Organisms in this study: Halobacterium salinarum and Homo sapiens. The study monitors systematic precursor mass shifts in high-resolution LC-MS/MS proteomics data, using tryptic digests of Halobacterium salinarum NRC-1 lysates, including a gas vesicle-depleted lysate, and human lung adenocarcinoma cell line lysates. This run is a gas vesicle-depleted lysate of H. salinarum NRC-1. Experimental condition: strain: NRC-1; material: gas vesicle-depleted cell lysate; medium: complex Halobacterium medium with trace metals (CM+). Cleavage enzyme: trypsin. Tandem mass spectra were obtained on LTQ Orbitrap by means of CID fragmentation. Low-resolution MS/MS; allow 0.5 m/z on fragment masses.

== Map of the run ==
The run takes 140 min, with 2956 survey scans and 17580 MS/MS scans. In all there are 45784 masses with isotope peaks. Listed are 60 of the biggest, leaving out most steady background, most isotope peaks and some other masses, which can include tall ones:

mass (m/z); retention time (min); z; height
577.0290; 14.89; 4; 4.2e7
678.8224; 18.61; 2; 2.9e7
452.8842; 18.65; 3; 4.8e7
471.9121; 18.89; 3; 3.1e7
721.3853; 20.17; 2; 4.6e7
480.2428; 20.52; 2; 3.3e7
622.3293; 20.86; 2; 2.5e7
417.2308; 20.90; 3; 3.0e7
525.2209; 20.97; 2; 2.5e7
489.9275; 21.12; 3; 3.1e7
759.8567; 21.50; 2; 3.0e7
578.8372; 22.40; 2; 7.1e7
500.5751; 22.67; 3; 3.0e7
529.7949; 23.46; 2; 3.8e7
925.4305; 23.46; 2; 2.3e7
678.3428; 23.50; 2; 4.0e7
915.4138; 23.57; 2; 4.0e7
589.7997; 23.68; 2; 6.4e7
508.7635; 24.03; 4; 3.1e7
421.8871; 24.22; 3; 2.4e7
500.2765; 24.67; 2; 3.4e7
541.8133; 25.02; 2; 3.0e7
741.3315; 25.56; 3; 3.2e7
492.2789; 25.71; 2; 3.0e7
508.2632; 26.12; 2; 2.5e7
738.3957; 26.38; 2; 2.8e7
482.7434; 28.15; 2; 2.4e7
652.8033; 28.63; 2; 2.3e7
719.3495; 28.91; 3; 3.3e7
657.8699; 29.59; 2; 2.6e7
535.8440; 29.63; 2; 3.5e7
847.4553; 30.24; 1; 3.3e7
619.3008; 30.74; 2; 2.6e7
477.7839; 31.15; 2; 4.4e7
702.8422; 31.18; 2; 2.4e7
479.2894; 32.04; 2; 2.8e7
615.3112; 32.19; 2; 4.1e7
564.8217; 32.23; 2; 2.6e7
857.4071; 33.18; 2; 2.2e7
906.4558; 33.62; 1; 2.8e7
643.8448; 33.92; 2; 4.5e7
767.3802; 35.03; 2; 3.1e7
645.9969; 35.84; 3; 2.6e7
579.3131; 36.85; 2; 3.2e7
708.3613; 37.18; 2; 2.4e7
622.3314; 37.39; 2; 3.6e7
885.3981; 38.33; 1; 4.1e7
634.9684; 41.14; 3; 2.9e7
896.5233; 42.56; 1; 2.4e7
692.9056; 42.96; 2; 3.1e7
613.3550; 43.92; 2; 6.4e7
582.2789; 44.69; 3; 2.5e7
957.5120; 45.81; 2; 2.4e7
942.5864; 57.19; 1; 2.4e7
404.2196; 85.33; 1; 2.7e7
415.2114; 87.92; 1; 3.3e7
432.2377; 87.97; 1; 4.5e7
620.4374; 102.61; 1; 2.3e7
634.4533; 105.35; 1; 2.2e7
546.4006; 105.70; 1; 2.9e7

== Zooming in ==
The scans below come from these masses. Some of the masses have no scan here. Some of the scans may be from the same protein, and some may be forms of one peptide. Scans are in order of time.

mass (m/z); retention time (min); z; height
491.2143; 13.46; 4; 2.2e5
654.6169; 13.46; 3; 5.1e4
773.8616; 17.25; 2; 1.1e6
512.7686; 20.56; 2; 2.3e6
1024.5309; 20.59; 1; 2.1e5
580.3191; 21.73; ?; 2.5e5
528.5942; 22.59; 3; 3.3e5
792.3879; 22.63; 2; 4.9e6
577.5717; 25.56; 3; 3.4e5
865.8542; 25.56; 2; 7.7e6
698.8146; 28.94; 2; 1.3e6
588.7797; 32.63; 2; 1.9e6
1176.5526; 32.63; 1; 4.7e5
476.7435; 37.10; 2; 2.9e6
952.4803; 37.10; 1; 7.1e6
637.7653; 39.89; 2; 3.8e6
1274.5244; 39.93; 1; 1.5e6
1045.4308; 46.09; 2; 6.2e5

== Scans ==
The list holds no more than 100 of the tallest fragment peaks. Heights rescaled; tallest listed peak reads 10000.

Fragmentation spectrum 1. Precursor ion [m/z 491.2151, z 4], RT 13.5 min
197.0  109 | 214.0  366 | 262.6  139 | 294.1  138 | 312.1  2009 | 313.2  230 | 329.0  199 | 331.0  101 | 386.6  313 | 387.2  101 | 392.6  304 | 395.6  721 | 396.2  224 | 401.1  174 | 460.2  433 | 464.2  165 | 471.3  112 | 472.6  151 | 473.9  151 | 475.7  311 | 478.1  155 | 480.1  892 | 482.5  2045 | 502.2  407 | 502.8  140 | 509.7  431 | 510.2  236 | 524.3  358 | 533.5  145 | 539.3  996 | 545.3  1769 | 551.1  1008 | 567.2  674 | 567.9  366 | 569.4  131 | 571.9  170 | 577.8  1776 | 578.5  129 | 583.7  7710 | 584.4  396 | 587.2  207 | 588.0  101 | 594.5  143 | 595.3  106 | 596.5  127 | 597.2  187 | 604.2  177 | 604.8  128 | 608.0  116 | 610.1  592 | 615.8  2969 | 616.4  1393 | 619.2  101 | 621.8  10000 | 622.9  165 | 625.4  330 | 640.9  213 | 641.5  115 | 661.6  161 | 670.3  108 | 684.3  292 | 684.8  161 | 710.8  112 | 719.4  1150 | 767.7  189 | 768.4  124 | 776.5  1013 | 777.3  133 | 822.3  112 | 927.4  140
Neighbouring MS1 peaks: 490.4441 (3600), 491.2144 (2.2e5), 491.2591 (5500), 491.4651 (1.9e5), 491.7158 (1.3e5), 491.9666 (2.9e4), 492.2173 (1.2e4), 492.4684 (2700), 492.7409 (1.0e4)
Peaks accounted for: {"y2 +HR": 312.1, "y4 +PD": 524.3, "y6^2 +EH": 395.6, "y7^2 +E": 460.2, "y8^2 +V": 509.7, "y10^2 +FD": 640.9, "y11^2 +S": 684.3, "y14^3 +DEH": 583.7, "y15^3 +N": 621.8, "b2 +VN": 214.0, "b14^3": 551.1, "y13-H2O^3": 539.3, "b10-H2O^2 or y14-H2O^3": 577.8}
Likeliest peptide: VNDEHSFDVEEHPDHR
Match confidence: 99%
Source protein: Vitamin B12-dependent ribonucleotide reductase (nrdB2, Q9HPG8)

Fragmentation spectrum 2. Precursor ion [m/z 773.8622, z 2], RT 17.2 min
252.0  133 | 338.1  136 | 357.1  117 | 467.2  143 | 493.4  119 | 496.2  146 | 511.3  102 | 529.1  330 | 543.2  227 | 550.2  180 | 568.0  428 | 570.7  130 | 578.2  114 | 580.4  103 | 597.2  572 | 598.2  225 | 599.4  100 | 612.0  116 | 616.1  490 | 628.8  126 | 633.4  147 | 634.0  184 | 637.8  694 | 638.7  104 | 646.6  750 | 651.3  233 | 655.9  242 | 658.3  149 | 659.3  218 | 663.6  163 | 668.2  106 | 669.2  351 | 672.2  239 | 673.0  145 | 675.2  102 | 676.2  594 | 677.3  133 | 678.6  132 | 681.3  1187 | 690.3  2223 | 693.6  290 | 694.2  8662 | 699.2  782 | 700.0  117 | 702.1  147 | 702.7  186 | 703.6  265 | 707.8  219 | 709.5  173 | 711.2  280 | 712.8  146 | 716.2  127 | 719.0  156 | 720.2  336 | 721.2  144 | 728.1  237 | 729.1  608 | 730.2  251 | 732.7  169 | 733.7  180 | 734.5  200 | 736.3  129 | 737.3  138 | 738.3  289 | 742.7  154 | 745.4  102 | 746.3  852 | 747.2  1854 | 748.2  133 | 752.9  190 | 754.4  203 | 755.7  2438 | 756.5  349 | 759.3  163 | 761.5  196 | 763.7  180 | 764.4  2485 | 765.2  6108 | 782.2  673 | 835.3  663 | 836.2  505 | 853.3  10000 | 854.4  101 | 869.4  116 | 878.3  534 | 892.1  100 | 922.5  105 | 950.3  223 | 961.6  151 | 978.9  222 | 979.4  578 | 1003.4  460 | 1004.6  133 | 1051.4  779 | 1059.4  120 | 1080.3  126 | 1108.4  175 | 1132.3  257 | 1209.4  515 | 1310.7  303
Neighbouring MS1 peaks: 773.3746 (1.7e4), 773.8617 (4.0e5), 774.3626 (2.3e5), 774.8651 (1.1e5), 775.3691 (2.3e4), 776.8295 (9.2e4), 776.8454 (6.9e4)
Peaks accounted for: {"y6": 597.2, "y7 +P": 694.2, "y8 +A": 765.2, "y9 +I": 878.3, "y10 +T": 979.4, "b5": 568.0, "b6 +T": 669.2, "b7 +I": 782.2, "b8 +A": 853.3, "b9 +P": 950.3, "b10 +T": 1051.4, "b12 +GT": 1209.4, "y7-H2O": 676.2, "y8-H2O": 747.2, "b6-H2O": 651.3, "b8-H2O": 835.3, "b14-H2O^2": 690.3, "y6 M+1": 598.2, "y7-H2O M+1": 677.3, "y8-H2O M+1": 748.2, "b8 M+1": 854.4}
Likeliest peptide: NHNTTTIAPTGTTSM
Match confidence: 99%
Source protein: Vitamin B12-dependent ribonucleotide reductase (nrdB2, Q9HPG8)

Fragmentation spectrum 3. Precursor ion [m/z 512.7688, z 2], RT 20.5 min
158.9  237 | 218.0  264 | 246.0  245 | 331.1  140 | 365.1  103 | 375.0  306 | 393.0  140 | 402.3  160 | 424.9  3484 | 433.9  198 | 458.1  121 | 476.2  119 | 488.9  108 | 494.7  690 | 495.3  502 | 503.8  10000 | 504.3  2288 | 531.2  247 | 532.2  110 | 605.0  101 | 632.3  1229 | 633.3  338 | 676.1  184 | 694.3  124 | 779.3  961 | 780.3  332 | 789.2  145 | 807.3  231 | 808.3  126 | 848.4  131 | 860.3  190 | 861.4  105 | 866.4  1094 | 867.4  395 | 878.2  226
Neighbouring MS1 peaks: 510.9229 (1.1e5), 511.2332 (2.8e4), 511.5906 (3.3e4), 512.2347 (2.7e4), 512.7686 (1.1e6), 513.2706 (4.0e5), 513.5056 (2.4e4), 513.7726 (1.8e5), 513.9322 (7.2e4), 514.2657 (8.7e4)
Peaks accounted for: {"y3 +LAK": 331.1, "y5 +EA": 531.2, "y6 +T": 632.3, "y7 +F": 779.3, "y8 +S": 866.4, "b2 +TG": 158.9, "b3 +S": 246.0, "b8": 807.3, "b9 +A": 878.2, "y8-H2O^2": 424.9, "b4-H2O": 375.0, "p-H2O^2": 503.8, "y5 M+1": 532.2, "y6 M+1": 633.3, "y7 M+1": 780.3, "b8 M+1": 808.3, "y8 M+1": 867.4}
Likeliest peptide: TGSFTEALAK
Match confidence: 99%
Source protein: Vitamin B12-dependent ribonucleotide reductase (nrdB2, Q9HPG8)

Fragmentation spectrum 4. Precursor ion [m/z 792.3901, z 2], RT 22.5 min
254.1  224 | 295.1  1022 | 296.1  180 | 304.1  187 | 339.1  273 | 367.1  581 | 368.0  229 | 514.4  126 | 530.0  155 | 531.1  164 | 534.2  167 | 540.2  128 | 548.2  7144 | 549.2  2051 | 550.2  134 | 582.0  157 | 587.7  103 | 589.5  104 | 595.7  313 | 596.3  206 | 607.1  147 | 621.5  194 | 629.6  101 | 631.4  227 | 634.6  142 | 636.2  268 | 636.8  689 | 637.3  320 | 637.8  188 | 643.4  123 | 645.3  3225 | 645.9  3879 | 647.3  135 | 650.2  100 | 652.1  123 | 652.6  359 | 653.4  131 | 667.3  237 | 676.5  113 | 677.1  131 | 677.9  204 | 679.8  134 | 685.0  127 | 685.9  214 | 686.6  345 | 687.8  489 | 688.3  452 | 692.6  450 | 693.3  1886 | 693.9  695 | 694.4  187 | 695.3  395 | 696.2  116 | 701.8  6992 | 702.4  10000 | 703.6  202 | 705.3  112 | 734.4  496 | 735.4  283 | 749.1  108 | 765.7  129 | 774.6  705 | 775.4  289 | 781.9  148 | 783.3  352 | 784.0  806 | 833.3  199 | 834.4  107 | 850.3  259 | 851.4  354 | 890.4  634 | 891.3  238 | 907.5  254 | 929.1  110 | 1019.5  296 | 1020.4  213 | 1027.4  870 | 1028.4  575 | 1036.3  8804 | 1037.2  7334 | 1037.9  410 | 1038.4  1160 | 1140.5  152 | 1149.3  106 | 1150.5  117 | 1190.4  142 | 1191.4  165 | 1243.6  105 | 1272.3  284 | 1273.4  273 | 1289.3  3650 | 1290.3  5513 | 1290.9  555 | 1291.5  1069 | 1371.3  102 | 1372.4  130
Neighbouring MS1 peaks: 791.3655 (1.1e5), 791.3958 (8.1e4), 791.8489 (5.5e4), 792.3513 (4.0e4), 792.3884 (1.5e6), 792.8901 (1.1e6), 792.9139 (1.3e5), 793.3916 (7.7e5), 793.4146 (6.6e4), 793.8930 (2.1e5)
Peaks accounted for: {"y2 +IY": 295.1, "y5 +PGV": 548.2, "y7 +GE": 734.4, "b8": 850.3, "b9 +G": 907.5, "b10 +E": 1036.3, "b13 +PGV": 1289.3, "b13^2": 645.3, "b14^2 +I": 701.8, "b9-NH3": 890.4, "b10-NH3": 1019.5, "b14-NH3^2 or b14-H2O^2": 693.3, "p-H2O^2": 783.3, "y5 M+1": 549.2, "y7 M+1": 735.4, "b9-NH3 M+1": 891.3, "b10-NH3 M+1": 1020.4, "b10 M+1": 1037.2}
Likeliest peptide: IVEGAHENGEPGVIY
Match confidence: 99%
Source protein: Vitamin B12-dependent ribonucleotide reductase (nrdB2, Q9HPG8)

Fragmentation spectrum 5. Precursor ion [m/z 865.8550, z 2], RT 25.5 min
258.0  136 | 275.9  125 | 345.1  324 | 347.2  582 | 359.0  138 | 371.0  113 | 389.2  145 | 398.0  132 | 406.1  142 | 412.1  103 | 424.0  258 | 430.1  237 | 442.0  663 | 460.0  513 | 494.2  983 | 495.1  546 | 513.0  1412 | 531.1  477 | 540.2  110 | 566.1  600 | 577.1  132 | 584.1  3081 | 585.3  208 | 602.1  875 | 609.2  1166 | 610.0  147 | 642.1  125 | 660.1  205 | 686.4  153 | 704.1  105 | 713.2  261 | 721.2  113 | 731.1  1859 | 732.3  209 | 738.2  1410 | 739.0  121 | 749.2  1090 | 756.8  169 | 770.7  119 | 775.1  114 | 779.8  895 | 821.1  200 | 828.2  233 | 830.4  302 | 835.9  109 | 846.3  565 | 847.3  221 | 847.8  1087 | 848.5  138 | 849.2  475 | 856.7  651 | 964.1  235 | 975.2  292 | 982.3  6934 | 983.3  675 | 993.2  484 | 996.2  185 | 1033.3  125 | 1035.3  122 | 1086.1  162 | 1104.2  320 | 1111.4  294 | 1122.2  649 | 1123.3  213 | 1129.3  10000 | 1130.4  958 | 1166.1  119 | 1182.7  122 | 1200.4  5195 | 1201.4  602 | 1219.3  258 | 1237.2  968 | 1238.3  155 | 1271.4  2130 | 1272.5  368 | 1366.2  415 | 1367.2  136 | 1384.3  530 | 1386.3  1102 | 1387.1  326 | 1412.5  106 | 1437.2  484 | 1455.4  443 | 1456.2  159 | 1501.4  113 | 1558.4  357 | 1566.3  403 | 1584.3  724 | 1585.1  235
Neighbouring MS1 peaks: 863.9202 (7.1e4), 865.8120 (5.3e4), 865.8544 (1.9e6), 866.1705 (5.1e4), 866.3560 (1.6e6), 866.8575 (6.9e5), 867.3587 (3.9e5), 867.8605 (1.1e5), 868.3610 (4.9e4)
Peaks accounted for: {"y3 +AEK": 347.2, "y4 +F": 494.2, "y5 +D": 609.2, "y6 +E": 738.2, "y8 +DE": 982.3, "y9 +F": 1129.3, "y10 +A": 1200.4, "y11 +A": 1271.4, "y12 +D": 1386.3, "y14 +GD": 1558.4, "y14^2": 779.8, "y15^2 +T": 830.4, "b4": 345.1, "b5 +D": 460.0, "b6 +A": 531.1, "b7 +A": 602.1, "b8 +F": 749.2, "b10 +DE": 993.2, "b11 +E": 1122.2, "b12 +D": 1237.2, "b13 +F": 1384.3, "b14 +A": 1455.4, "y7-H2O": 849.2, "y9-H2O": 1111.4, "b5-H2O": 442.0, "b6-H2O": 513.0, "b7-H2O": 584.1, "b8-H2O": 731.1, "b9-H2O": 846.3, "b10-H2O": 975.2, "b12-H2O": 1219.3, "p-H2O^2": 856.7, "b7-H2O M+1": 585.3, "y5 M+1": 610.0, "b8-H2O M+1": 732.3, "y6 M+1": 739.0, "b9-H2O M+1": 847.3, "y8 M+1": 983.3, "b11 M+1": 1123.3, "y9 M+1": 1130.4, "y10 M+1": 1201.4, "b12 M+1": 1238.3, "y11 M+1": 1272.5, "y12 M+1": 1387.1}
Likeliest peptide: ATGDDAAFDEEDFAEK
Match confidence: 99%
Source protein: Vitamin B12-dependent ribonucleotide reductase (nrdB2, Q9HPG8)

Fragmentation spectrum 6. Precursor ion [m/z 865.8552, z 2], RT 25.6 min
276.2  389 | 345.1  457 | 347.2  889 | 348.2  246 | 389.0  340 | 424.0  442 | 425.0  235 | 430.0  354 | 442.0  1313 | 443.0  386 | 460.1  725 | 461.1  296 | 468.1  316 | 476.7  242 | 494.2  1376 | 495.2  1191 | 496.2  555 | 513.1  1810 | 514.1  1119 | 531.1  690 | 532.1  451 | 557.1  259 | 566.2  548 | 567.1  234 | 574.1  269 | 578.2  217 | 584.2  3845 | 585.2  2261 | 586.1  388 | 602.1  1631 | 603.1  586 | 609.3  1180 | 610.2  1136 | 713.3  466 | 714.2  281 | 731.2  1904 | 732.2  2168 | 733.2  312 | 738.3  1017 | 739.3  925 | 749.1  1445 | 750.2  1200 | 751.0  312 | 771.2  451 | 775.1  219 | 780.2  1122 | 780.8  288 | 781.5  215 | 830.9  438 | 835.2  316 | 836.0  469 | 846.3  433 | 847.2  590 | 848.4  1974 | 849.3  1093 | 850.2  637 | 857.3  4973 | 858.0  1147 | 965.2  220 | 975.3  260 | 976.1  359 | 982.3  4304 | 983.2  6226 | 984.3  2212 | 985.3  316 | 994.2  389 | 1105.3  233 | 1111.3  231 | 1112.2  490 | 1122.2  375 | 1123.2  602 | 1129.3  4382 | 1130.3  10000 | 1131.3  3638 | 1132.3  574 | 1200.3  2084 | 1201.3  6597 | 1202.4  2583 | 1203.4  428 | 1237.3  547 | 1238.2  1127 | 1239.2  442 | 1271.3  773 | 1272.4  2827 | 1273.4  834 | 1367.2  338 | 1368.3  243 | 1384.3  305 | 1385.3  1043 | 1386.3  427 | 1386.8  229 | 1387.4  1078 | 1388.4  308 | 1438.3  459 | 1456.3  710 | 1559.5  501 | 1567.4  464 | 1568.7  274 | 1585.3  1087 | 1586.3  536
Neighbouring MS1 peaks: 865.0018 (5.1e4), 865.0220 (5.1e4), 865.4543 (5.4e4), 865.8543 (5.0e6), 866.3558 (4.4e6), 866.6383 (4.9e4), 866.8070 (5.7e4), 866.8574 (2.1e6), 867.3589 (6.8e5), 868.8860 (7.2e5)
Same precursor as scan 5 and at about the same time. Shared peaks include that scan's y3, y4, y5, y6, y8, y9, y10 and y14^2.
Peaks accounted for: {"y2 +EK": 276.2, "y3 +A": 347.2, "y4 +F": 494.2, "y5 +D": 609.3, "y6 +E": 738.3, "y8 +DE": 982.3, "y9 +F": 1129.3, "y10 +A": 1200.3, "y14^2": 780.2, "b4": 345.1, "b5 +D": 460.1, "b6 +A": 531.1, "b7 +A": 602.1, "b8 +F": 749.1, "b11 +DEE": 1122.2, "b12 +D": 1237.3, "b13 +F": 1384.3, "y9-H2O": 1111.3, "b5-H2O": 442.0, "b6-H2O": 513.1, "b7-H2O": 584.2, "b8-H2O": 731.2, "b9-H2O": 846.3, "b10-H2O": 975.3, "a7": 574.1, "b5 M+1": 461.1, "b7 M+1": 603.1}
Likeliest peptide: ATGDDAAFDEEDFAEK
Match confidence: 99%
Source protein: Vitamin B12-dependent ribonucleotide reductase (nrdB2, Q9HPG8)

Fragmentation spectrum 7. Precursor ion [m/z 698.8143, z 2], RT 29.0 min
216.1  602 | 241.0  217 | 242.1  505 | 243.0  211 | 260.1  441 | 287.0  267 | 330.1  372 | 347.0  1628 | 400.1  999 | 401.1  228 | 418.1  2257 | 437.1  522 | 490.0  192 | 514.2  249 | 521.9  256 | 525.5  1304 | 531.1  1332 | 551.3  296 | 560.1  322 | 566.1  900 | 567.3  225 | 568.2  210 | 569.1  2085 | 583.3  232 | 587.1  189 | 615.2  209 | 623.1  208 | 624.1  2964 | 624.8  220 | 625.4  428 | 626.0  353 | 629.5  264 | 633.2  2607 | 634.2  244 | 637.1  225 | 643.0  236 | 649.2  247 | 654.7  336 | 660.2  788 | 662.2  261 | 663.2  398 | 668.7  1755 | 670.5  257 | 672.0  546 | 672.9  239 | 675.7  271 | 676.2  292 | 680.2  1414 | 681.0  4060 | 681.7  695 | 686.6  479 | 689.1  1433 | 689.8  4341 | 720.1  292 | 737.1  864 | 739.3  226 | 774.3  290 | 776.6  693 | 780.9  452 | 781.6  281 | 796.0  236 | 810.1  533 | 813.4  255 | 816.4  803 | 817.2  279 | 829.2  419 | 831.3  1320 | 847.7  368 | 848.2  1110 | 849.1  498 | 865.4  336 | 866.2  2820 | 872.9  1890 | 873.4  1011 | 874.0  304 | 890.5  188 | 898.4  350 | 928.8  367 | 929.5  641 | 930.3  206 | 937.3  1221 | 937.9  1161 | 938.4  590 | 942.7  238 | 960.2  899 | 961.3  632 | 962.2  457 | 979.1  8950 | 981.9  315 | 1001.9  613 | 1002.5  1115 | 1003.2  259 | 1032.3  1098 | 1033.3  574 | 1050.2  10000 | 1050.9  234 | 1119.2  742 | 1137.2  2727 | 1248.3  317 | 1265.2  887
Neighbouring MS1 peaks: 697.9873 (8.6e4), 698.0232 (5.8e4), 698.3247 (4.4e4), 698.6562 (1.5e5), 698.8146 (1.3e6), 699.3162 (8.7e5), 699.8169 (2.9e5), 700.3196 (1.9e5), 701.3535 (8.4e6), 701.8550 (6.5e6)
Peaks accounted for: {"y2 +QL": 260.1, "y3 +S": 347.0, "y4 +A": 418.1, "y5 +I": 531.1, "y6 +E": 660.2, "y7 +N": 774.3, "y8 +G": 831.3, "y9 +E": 960.2, "b4": 437.1, "b5 +E": 566.1, "b6 +G": 623.1, "b7 +N": 737.1, "b8 +E": 866.2, "b9 +I": 979.1, "b10 +A": 1050.2, "b11 +S": 1137.2, "y2-H2O": 242.1, "y3-NH3": 330.1, "y4-H2O": 400.1, "y5-NH3": 514.2, "b7-NH3": 720.1, "b8-H2O": 848.2, "b10-H2O": 1032.3, "b12-NH3": 1248.3, "p-H2O^2": 689.8, "b5 M+1": 567.3}
Likeliest peptide: YGSEEGNEIASQL
Match confidence: 99%
Source protein: Vitamin B12-dependent ribonucleotide reductase (nrdB2, Q9HPG8)

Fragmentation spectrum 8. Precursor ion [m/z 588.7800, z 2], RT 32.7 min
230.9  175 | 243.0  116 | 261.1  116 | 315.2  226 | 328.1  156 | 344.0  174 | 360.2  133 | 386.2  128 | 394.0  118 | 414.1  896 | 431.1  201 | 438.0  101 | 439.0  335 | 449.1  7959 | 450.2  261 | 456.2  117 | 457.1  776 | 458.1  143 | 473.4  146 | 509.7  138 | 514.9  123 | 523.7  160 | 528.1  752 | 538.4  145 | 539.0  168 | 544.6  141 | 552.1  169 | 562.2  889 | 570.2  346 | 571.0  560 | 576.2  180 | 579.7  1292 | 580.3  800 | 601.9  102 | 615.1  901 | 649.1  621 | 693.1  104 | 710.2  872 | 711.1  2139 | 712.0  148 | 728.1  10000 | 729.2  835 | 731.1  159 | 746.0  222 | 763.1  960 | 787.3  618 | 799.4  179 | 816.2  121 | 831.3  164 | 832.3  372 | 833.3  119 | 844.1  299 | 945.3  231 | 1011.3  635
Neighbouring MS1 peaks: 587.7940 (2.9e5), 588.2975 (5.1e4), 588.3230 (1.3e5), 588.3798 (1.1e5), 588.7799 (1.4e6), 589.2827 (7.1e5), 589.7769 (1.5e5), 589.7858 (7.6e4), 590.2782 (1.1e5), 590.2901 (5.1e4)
Peaks accounted for: {"y4": 449.1, "y5 +I": 562.2, "y6 +S": 649.1, "y7 +N": 763.1, "b4": 414.1, "b5 +N": 528.1, "b6 +S": 615.1, "b7 +I": 728.1, "b10 +PDA": 1011.3, "y4-H2O": 431.1, "b7-H2O": 710.2, "b7-NH3": 711.1, "p-H2O^2": 579.7, "y4 M+1": 450.2, "b7-NH3 M+1": 712.0, "b7 M+1": 729.2}
Likeliest peptide: GEQVNSIPDAF
Match confidence: 99%
Source protein: Vitamin B12-dependent ribonucleotide reductase (nrdB2, Q9HPG8)

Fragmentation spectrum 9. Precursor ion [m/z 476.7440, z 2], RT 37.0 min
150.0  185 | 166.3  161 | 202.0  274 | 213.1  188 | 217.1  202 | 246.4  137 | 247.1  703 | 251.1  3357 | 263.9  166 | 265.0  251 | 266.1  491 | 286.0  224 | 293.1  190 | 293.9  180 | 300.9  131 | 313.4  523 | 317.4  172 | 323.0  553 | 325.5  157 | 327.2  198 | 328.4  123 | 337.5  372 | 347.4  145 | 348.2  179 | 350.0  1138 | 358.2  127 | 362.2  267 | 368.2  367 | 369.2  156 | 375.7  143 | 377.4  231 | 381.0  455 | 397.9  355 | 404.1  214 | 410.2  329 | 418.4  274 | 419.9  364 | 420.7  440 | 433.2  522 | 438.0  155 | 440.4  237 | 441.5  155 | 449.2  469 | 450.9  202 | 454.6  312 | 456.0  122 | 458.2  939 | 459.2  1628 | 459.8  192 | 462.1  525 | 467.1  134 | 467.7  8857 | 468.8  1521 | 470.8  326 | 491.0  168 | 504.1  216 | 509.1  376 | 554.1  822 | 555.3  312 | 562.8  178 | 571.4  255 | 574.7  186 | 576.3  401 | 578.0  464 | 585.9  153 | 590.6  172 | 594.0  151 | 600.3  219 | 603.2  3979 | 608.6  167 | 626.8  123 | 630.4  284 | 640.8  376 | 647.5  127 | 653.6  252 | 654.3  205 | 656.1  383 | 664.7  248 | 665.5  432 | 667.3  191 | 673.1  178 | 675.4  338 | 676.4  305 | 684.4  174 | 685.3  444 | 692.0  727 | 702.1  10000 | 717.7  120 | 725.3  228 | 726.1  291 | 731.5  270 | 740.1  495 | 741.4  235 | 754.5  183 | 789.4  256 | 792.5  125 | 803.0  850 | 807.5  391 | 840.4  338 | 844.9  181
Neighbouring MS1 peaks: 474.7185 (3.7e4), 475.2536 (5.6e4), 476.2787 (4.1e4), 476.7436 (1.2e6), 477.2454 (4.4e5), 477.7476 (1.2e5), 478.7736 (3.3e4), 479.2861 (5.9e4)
Peaks accounted for: {"y2 +TM": 251.1, "y3 +V": 350.0, "y4 +V": 449.2, "b4": 504.1, "b5 +V": 603.2, "b6 +V": 702.1, "b7 +T": 803.0, "b6-NH3": 685.3, "a3": 362.2, "p-H2O^2": 467.7}
Likeliest peptide: FLENVVTM
Match confidence: 98%
Source protein: Vitamin B12-dependent ribonucleotide reductase (nrdB2, Q9HPG8)

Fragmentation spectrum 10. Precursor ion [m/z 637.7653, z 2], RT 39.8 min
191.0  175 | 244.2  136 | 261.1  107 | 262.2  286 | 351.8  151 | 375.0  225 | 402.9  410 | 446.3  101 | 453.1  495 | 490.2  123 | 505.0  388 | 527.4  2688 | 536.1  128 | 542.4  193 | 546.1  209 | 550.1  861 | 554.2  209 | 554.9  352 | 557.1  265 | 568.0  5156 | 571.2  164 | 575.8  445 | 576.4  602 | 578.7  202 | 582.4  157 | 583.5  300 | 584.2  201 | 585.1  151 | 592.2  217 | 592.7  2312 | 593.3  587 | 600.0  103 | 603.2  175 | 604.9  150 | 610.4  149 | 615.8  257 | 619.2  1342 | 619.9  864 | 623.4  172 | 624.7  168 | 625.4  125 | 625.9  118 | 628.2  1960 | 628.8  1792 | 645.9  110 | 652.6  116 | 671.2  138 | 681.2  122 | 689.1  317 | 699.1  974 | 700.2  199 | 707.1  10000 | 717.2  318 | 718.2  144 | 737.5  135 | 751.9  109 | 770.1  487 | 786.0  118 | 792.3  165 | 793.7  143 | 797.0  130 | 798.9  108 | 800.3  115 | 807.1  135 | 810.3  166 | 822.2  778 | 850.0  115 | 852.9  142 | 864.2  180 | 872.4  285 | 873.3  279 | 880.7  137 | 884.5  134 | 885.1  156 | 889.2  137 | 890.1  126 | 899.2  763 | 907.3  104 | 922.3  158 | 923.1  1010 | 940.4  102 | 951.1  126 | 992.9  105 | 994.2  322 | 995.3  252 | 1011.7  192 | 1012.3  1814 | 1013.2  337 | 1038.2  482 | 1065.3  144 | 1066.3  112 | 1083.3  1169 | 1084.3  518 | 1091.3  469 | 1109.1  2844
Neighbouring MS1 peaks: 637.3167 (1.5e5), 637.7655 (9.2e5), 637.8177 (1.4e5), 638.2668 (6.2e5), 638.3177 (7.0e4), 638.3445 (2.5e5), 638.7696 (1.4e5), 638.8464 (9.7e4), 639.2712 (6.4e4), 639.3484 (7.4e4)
Peaks accounted for: {"y4": 453.1, "y5 +D": 568.0, "y6 +M": 699.1, "y7 +A": 770.1, "y8 +E": 899.2, "b4": 505.0, "b6 +AM": 707.1, "b7 +D": 822.2, "b8 +T": 923.1, "b9 +D": 1038.2, "b10 +A": 1109.1, "y5-H2O": 550.1, "b6-H2O": 689.1, "b10-H2O": 1091.3, "p-H2O^2": 628.8, "y6 M+1": 700.2}
Likeliest peptide: FLDEAMDTDAF
Match confidence: 99%
Source protein: Vitamin B12-dependent ribonucleotide reductase (nrdB2, Q9HPG8)

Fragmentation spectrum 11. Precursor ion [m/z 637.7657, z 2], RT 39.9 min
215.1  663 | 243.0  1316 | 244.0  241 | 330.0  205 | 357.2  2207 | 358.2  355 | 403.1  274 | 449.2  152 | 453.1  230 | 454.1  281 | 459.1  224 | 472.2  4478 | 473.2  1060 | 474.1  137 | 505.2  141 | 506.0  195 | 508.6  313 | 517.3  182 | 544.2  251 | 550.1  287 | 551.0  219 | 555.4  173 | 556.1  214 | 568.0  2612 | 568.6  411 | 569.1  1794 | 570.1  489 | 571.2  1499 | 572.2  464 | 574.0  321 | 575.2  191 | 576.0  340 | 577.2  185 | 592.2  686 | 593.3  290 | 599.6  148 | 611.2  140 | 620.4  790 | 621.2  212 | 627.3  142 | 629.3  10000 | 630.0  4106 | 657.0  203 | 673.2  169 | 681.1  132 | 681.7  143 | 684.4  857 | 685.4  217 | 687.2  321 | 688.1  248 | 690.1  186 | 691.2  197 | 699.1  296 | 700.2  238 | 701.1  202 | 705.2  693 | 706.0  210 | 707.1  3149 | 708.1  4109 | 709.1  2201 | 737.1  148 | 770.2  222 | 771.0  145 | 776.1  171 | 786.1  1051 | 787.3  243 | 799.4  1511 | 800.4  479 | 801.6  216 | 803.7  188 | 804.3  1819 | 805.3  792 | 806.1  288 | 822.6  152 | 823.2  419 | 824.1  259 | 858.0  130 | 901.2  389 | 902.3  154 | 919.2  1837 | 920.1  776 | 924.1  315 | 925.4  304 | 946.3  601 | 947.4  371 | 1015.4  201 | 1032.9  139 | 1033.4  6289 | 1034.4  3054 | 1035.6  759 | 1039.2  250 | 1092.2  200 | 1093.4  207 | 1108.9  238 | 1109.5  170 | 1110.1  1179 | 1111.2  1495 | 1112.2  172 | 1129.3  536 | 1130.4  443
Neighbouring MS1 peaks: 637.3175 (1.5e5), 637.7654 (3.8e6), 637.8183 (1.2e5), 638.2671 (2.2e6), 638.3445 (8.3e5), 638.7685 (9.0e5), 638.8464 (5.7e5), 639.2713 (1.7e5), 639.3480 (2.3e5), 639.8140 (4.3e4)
The same precursor as scan 10 and at about the same time. Recurring here: that scan's b6, y4, y5 and y7.
Peaks accounted for: {"y4": 453.1, "y5 +D": 568.0, "y7 +AM": 770.2, "b6": 707.1, "b2-H2O": 243.0, "b7-H2O": 804.3, "b7-H2O M+1": 805.3}
Likeliest peptide: FLDEAMDTDAF
Match confidence: 95%
Source protein: Vitamin B12-dependent ribonucleotide reductase (nrdB2, Q9HPG8)

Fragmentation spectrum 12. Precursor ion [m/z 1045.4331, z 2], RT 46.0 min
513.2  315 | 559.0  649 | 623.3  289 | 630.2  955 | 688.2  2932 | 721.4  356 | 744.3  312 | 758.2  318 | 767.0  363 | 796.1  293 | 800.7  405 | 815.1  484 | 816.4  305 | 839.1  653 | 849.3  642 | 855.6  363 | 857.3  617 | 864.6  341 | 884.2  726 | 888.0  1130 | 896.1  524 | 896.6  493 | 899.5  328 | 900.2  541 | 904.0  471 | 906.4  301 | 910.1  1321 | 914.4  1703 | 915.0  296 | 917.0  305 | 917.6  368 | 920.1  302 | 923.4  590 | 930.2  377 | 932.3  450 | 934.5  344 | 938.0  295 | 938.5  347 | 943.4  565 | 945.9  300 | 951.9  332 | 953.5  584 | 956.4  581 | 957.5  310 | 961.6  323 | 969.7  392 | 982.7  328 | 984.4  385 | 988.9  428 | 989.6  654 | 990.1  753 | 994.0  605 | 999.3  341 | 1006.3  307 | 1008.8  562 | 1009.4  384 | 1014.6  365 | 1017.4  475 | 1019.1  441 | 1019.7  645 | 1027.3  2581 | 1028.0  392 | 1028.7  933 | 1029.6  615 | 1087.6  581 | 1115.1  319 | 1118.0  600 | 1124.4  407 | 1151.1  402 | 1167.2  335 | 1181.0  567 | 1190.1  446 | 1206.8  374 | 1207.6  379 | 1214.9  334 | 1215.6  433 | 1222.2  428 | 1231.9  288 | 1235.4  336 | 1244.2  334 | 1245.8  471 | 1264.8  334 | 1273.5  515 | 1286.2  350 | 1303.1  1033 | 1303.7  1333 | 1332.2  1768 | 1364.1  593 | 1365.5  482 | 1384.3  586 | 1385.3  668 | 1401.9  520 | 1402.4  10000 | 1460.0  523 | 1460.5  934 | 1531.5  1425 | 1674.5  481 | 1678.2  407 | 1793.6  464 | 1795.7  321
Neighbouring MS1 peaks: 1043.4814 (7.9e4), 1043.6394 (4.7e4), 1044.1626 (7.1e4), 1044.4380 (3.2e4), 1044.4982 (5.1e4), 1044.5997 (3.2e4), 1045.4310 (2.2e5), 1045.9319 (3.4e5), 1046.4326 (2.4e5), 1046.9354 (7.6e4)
Peaks accounted for: {"y4": 559.0, "y5 +E": 688.2, "y7 +LV": 900.2, "y11": 1332.2, "y12 +Q": 1460.5, "y14 +DV": 1674.5, "b6": 630.2, "b7 +Q": 758.2, "b8 +G": 815.1, "b9 +D": 930.2, "b13": 1402.4, "b14 +E": 1531.5, "b16 +FD": 1793.6, "b5-H2O": 513.2}
Likeliest peptide: NVSDDVQGDEMLVEFDDY
Match confidence: 99%
Source protein: Vitamin B12-dependent ribonucleotide reductase (nrdB2, Q9HPG8)

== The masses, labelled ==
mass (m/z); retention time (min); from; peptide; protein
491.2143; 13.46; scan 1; VNDEHSFDVEEHPDHR; nrdB2
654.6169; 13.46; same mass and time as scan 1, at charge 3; VNDEHSFDVEEHPDHR; nrdB2
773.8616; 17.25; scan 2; NHNTTTIAPTGTTSM; nrdB2
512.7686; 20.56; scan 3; TGSFTEALAK; nrdB2
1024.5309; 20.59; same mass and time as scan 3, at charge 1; TGSFTEALAK; nrdB2
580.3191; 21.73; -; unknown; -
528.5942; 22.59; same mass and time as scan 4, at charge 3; IVEGAHENGEPGVIY; nrdB2
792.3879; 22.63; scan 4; IVEGAHENGEPGVIY; nrdB2
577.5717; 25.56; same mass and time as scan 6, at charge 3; ATGDDAAFDEEDFAEK; nrdB2
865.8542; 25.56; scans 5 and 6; ATGDDAAFDEEDFAEK; nrdB2
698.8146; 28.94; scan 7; YGSEEGNEIASQL; nrdB2
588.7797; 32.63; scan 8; GEQVNSIPDAF; nrdB2
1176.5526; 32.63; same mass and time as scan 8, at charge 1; GEQVNSIPDAF; nrdB2
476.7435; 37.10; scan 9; FLENVVTM; nrdB2
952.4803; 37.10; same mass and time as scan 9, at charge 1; FLENVVTM; nrdB2
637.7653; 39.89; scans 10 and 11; FLDEAMDTDAF; nrdB2
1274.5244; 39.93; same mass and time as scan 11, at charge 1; FLDEAMDTDAF; nrdB2
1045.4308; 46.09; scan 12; NVSDDVQGDEMLVEFDDY; nrdB2

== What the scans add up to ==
- Scans 1, 2, 3, 4, 5, 6, 7, 8, 9, 10, 11 and 12: 10 peptides of Vitamin B12-dependent ribonucleotide reductase (nrdB2, Q9HPG8). These scans cover residues 393-407, 411-426, 481-491, 501-508, 544-556, 615-629, 648-665, 833-848, 896-905 and 937-947 of its 1051 residues.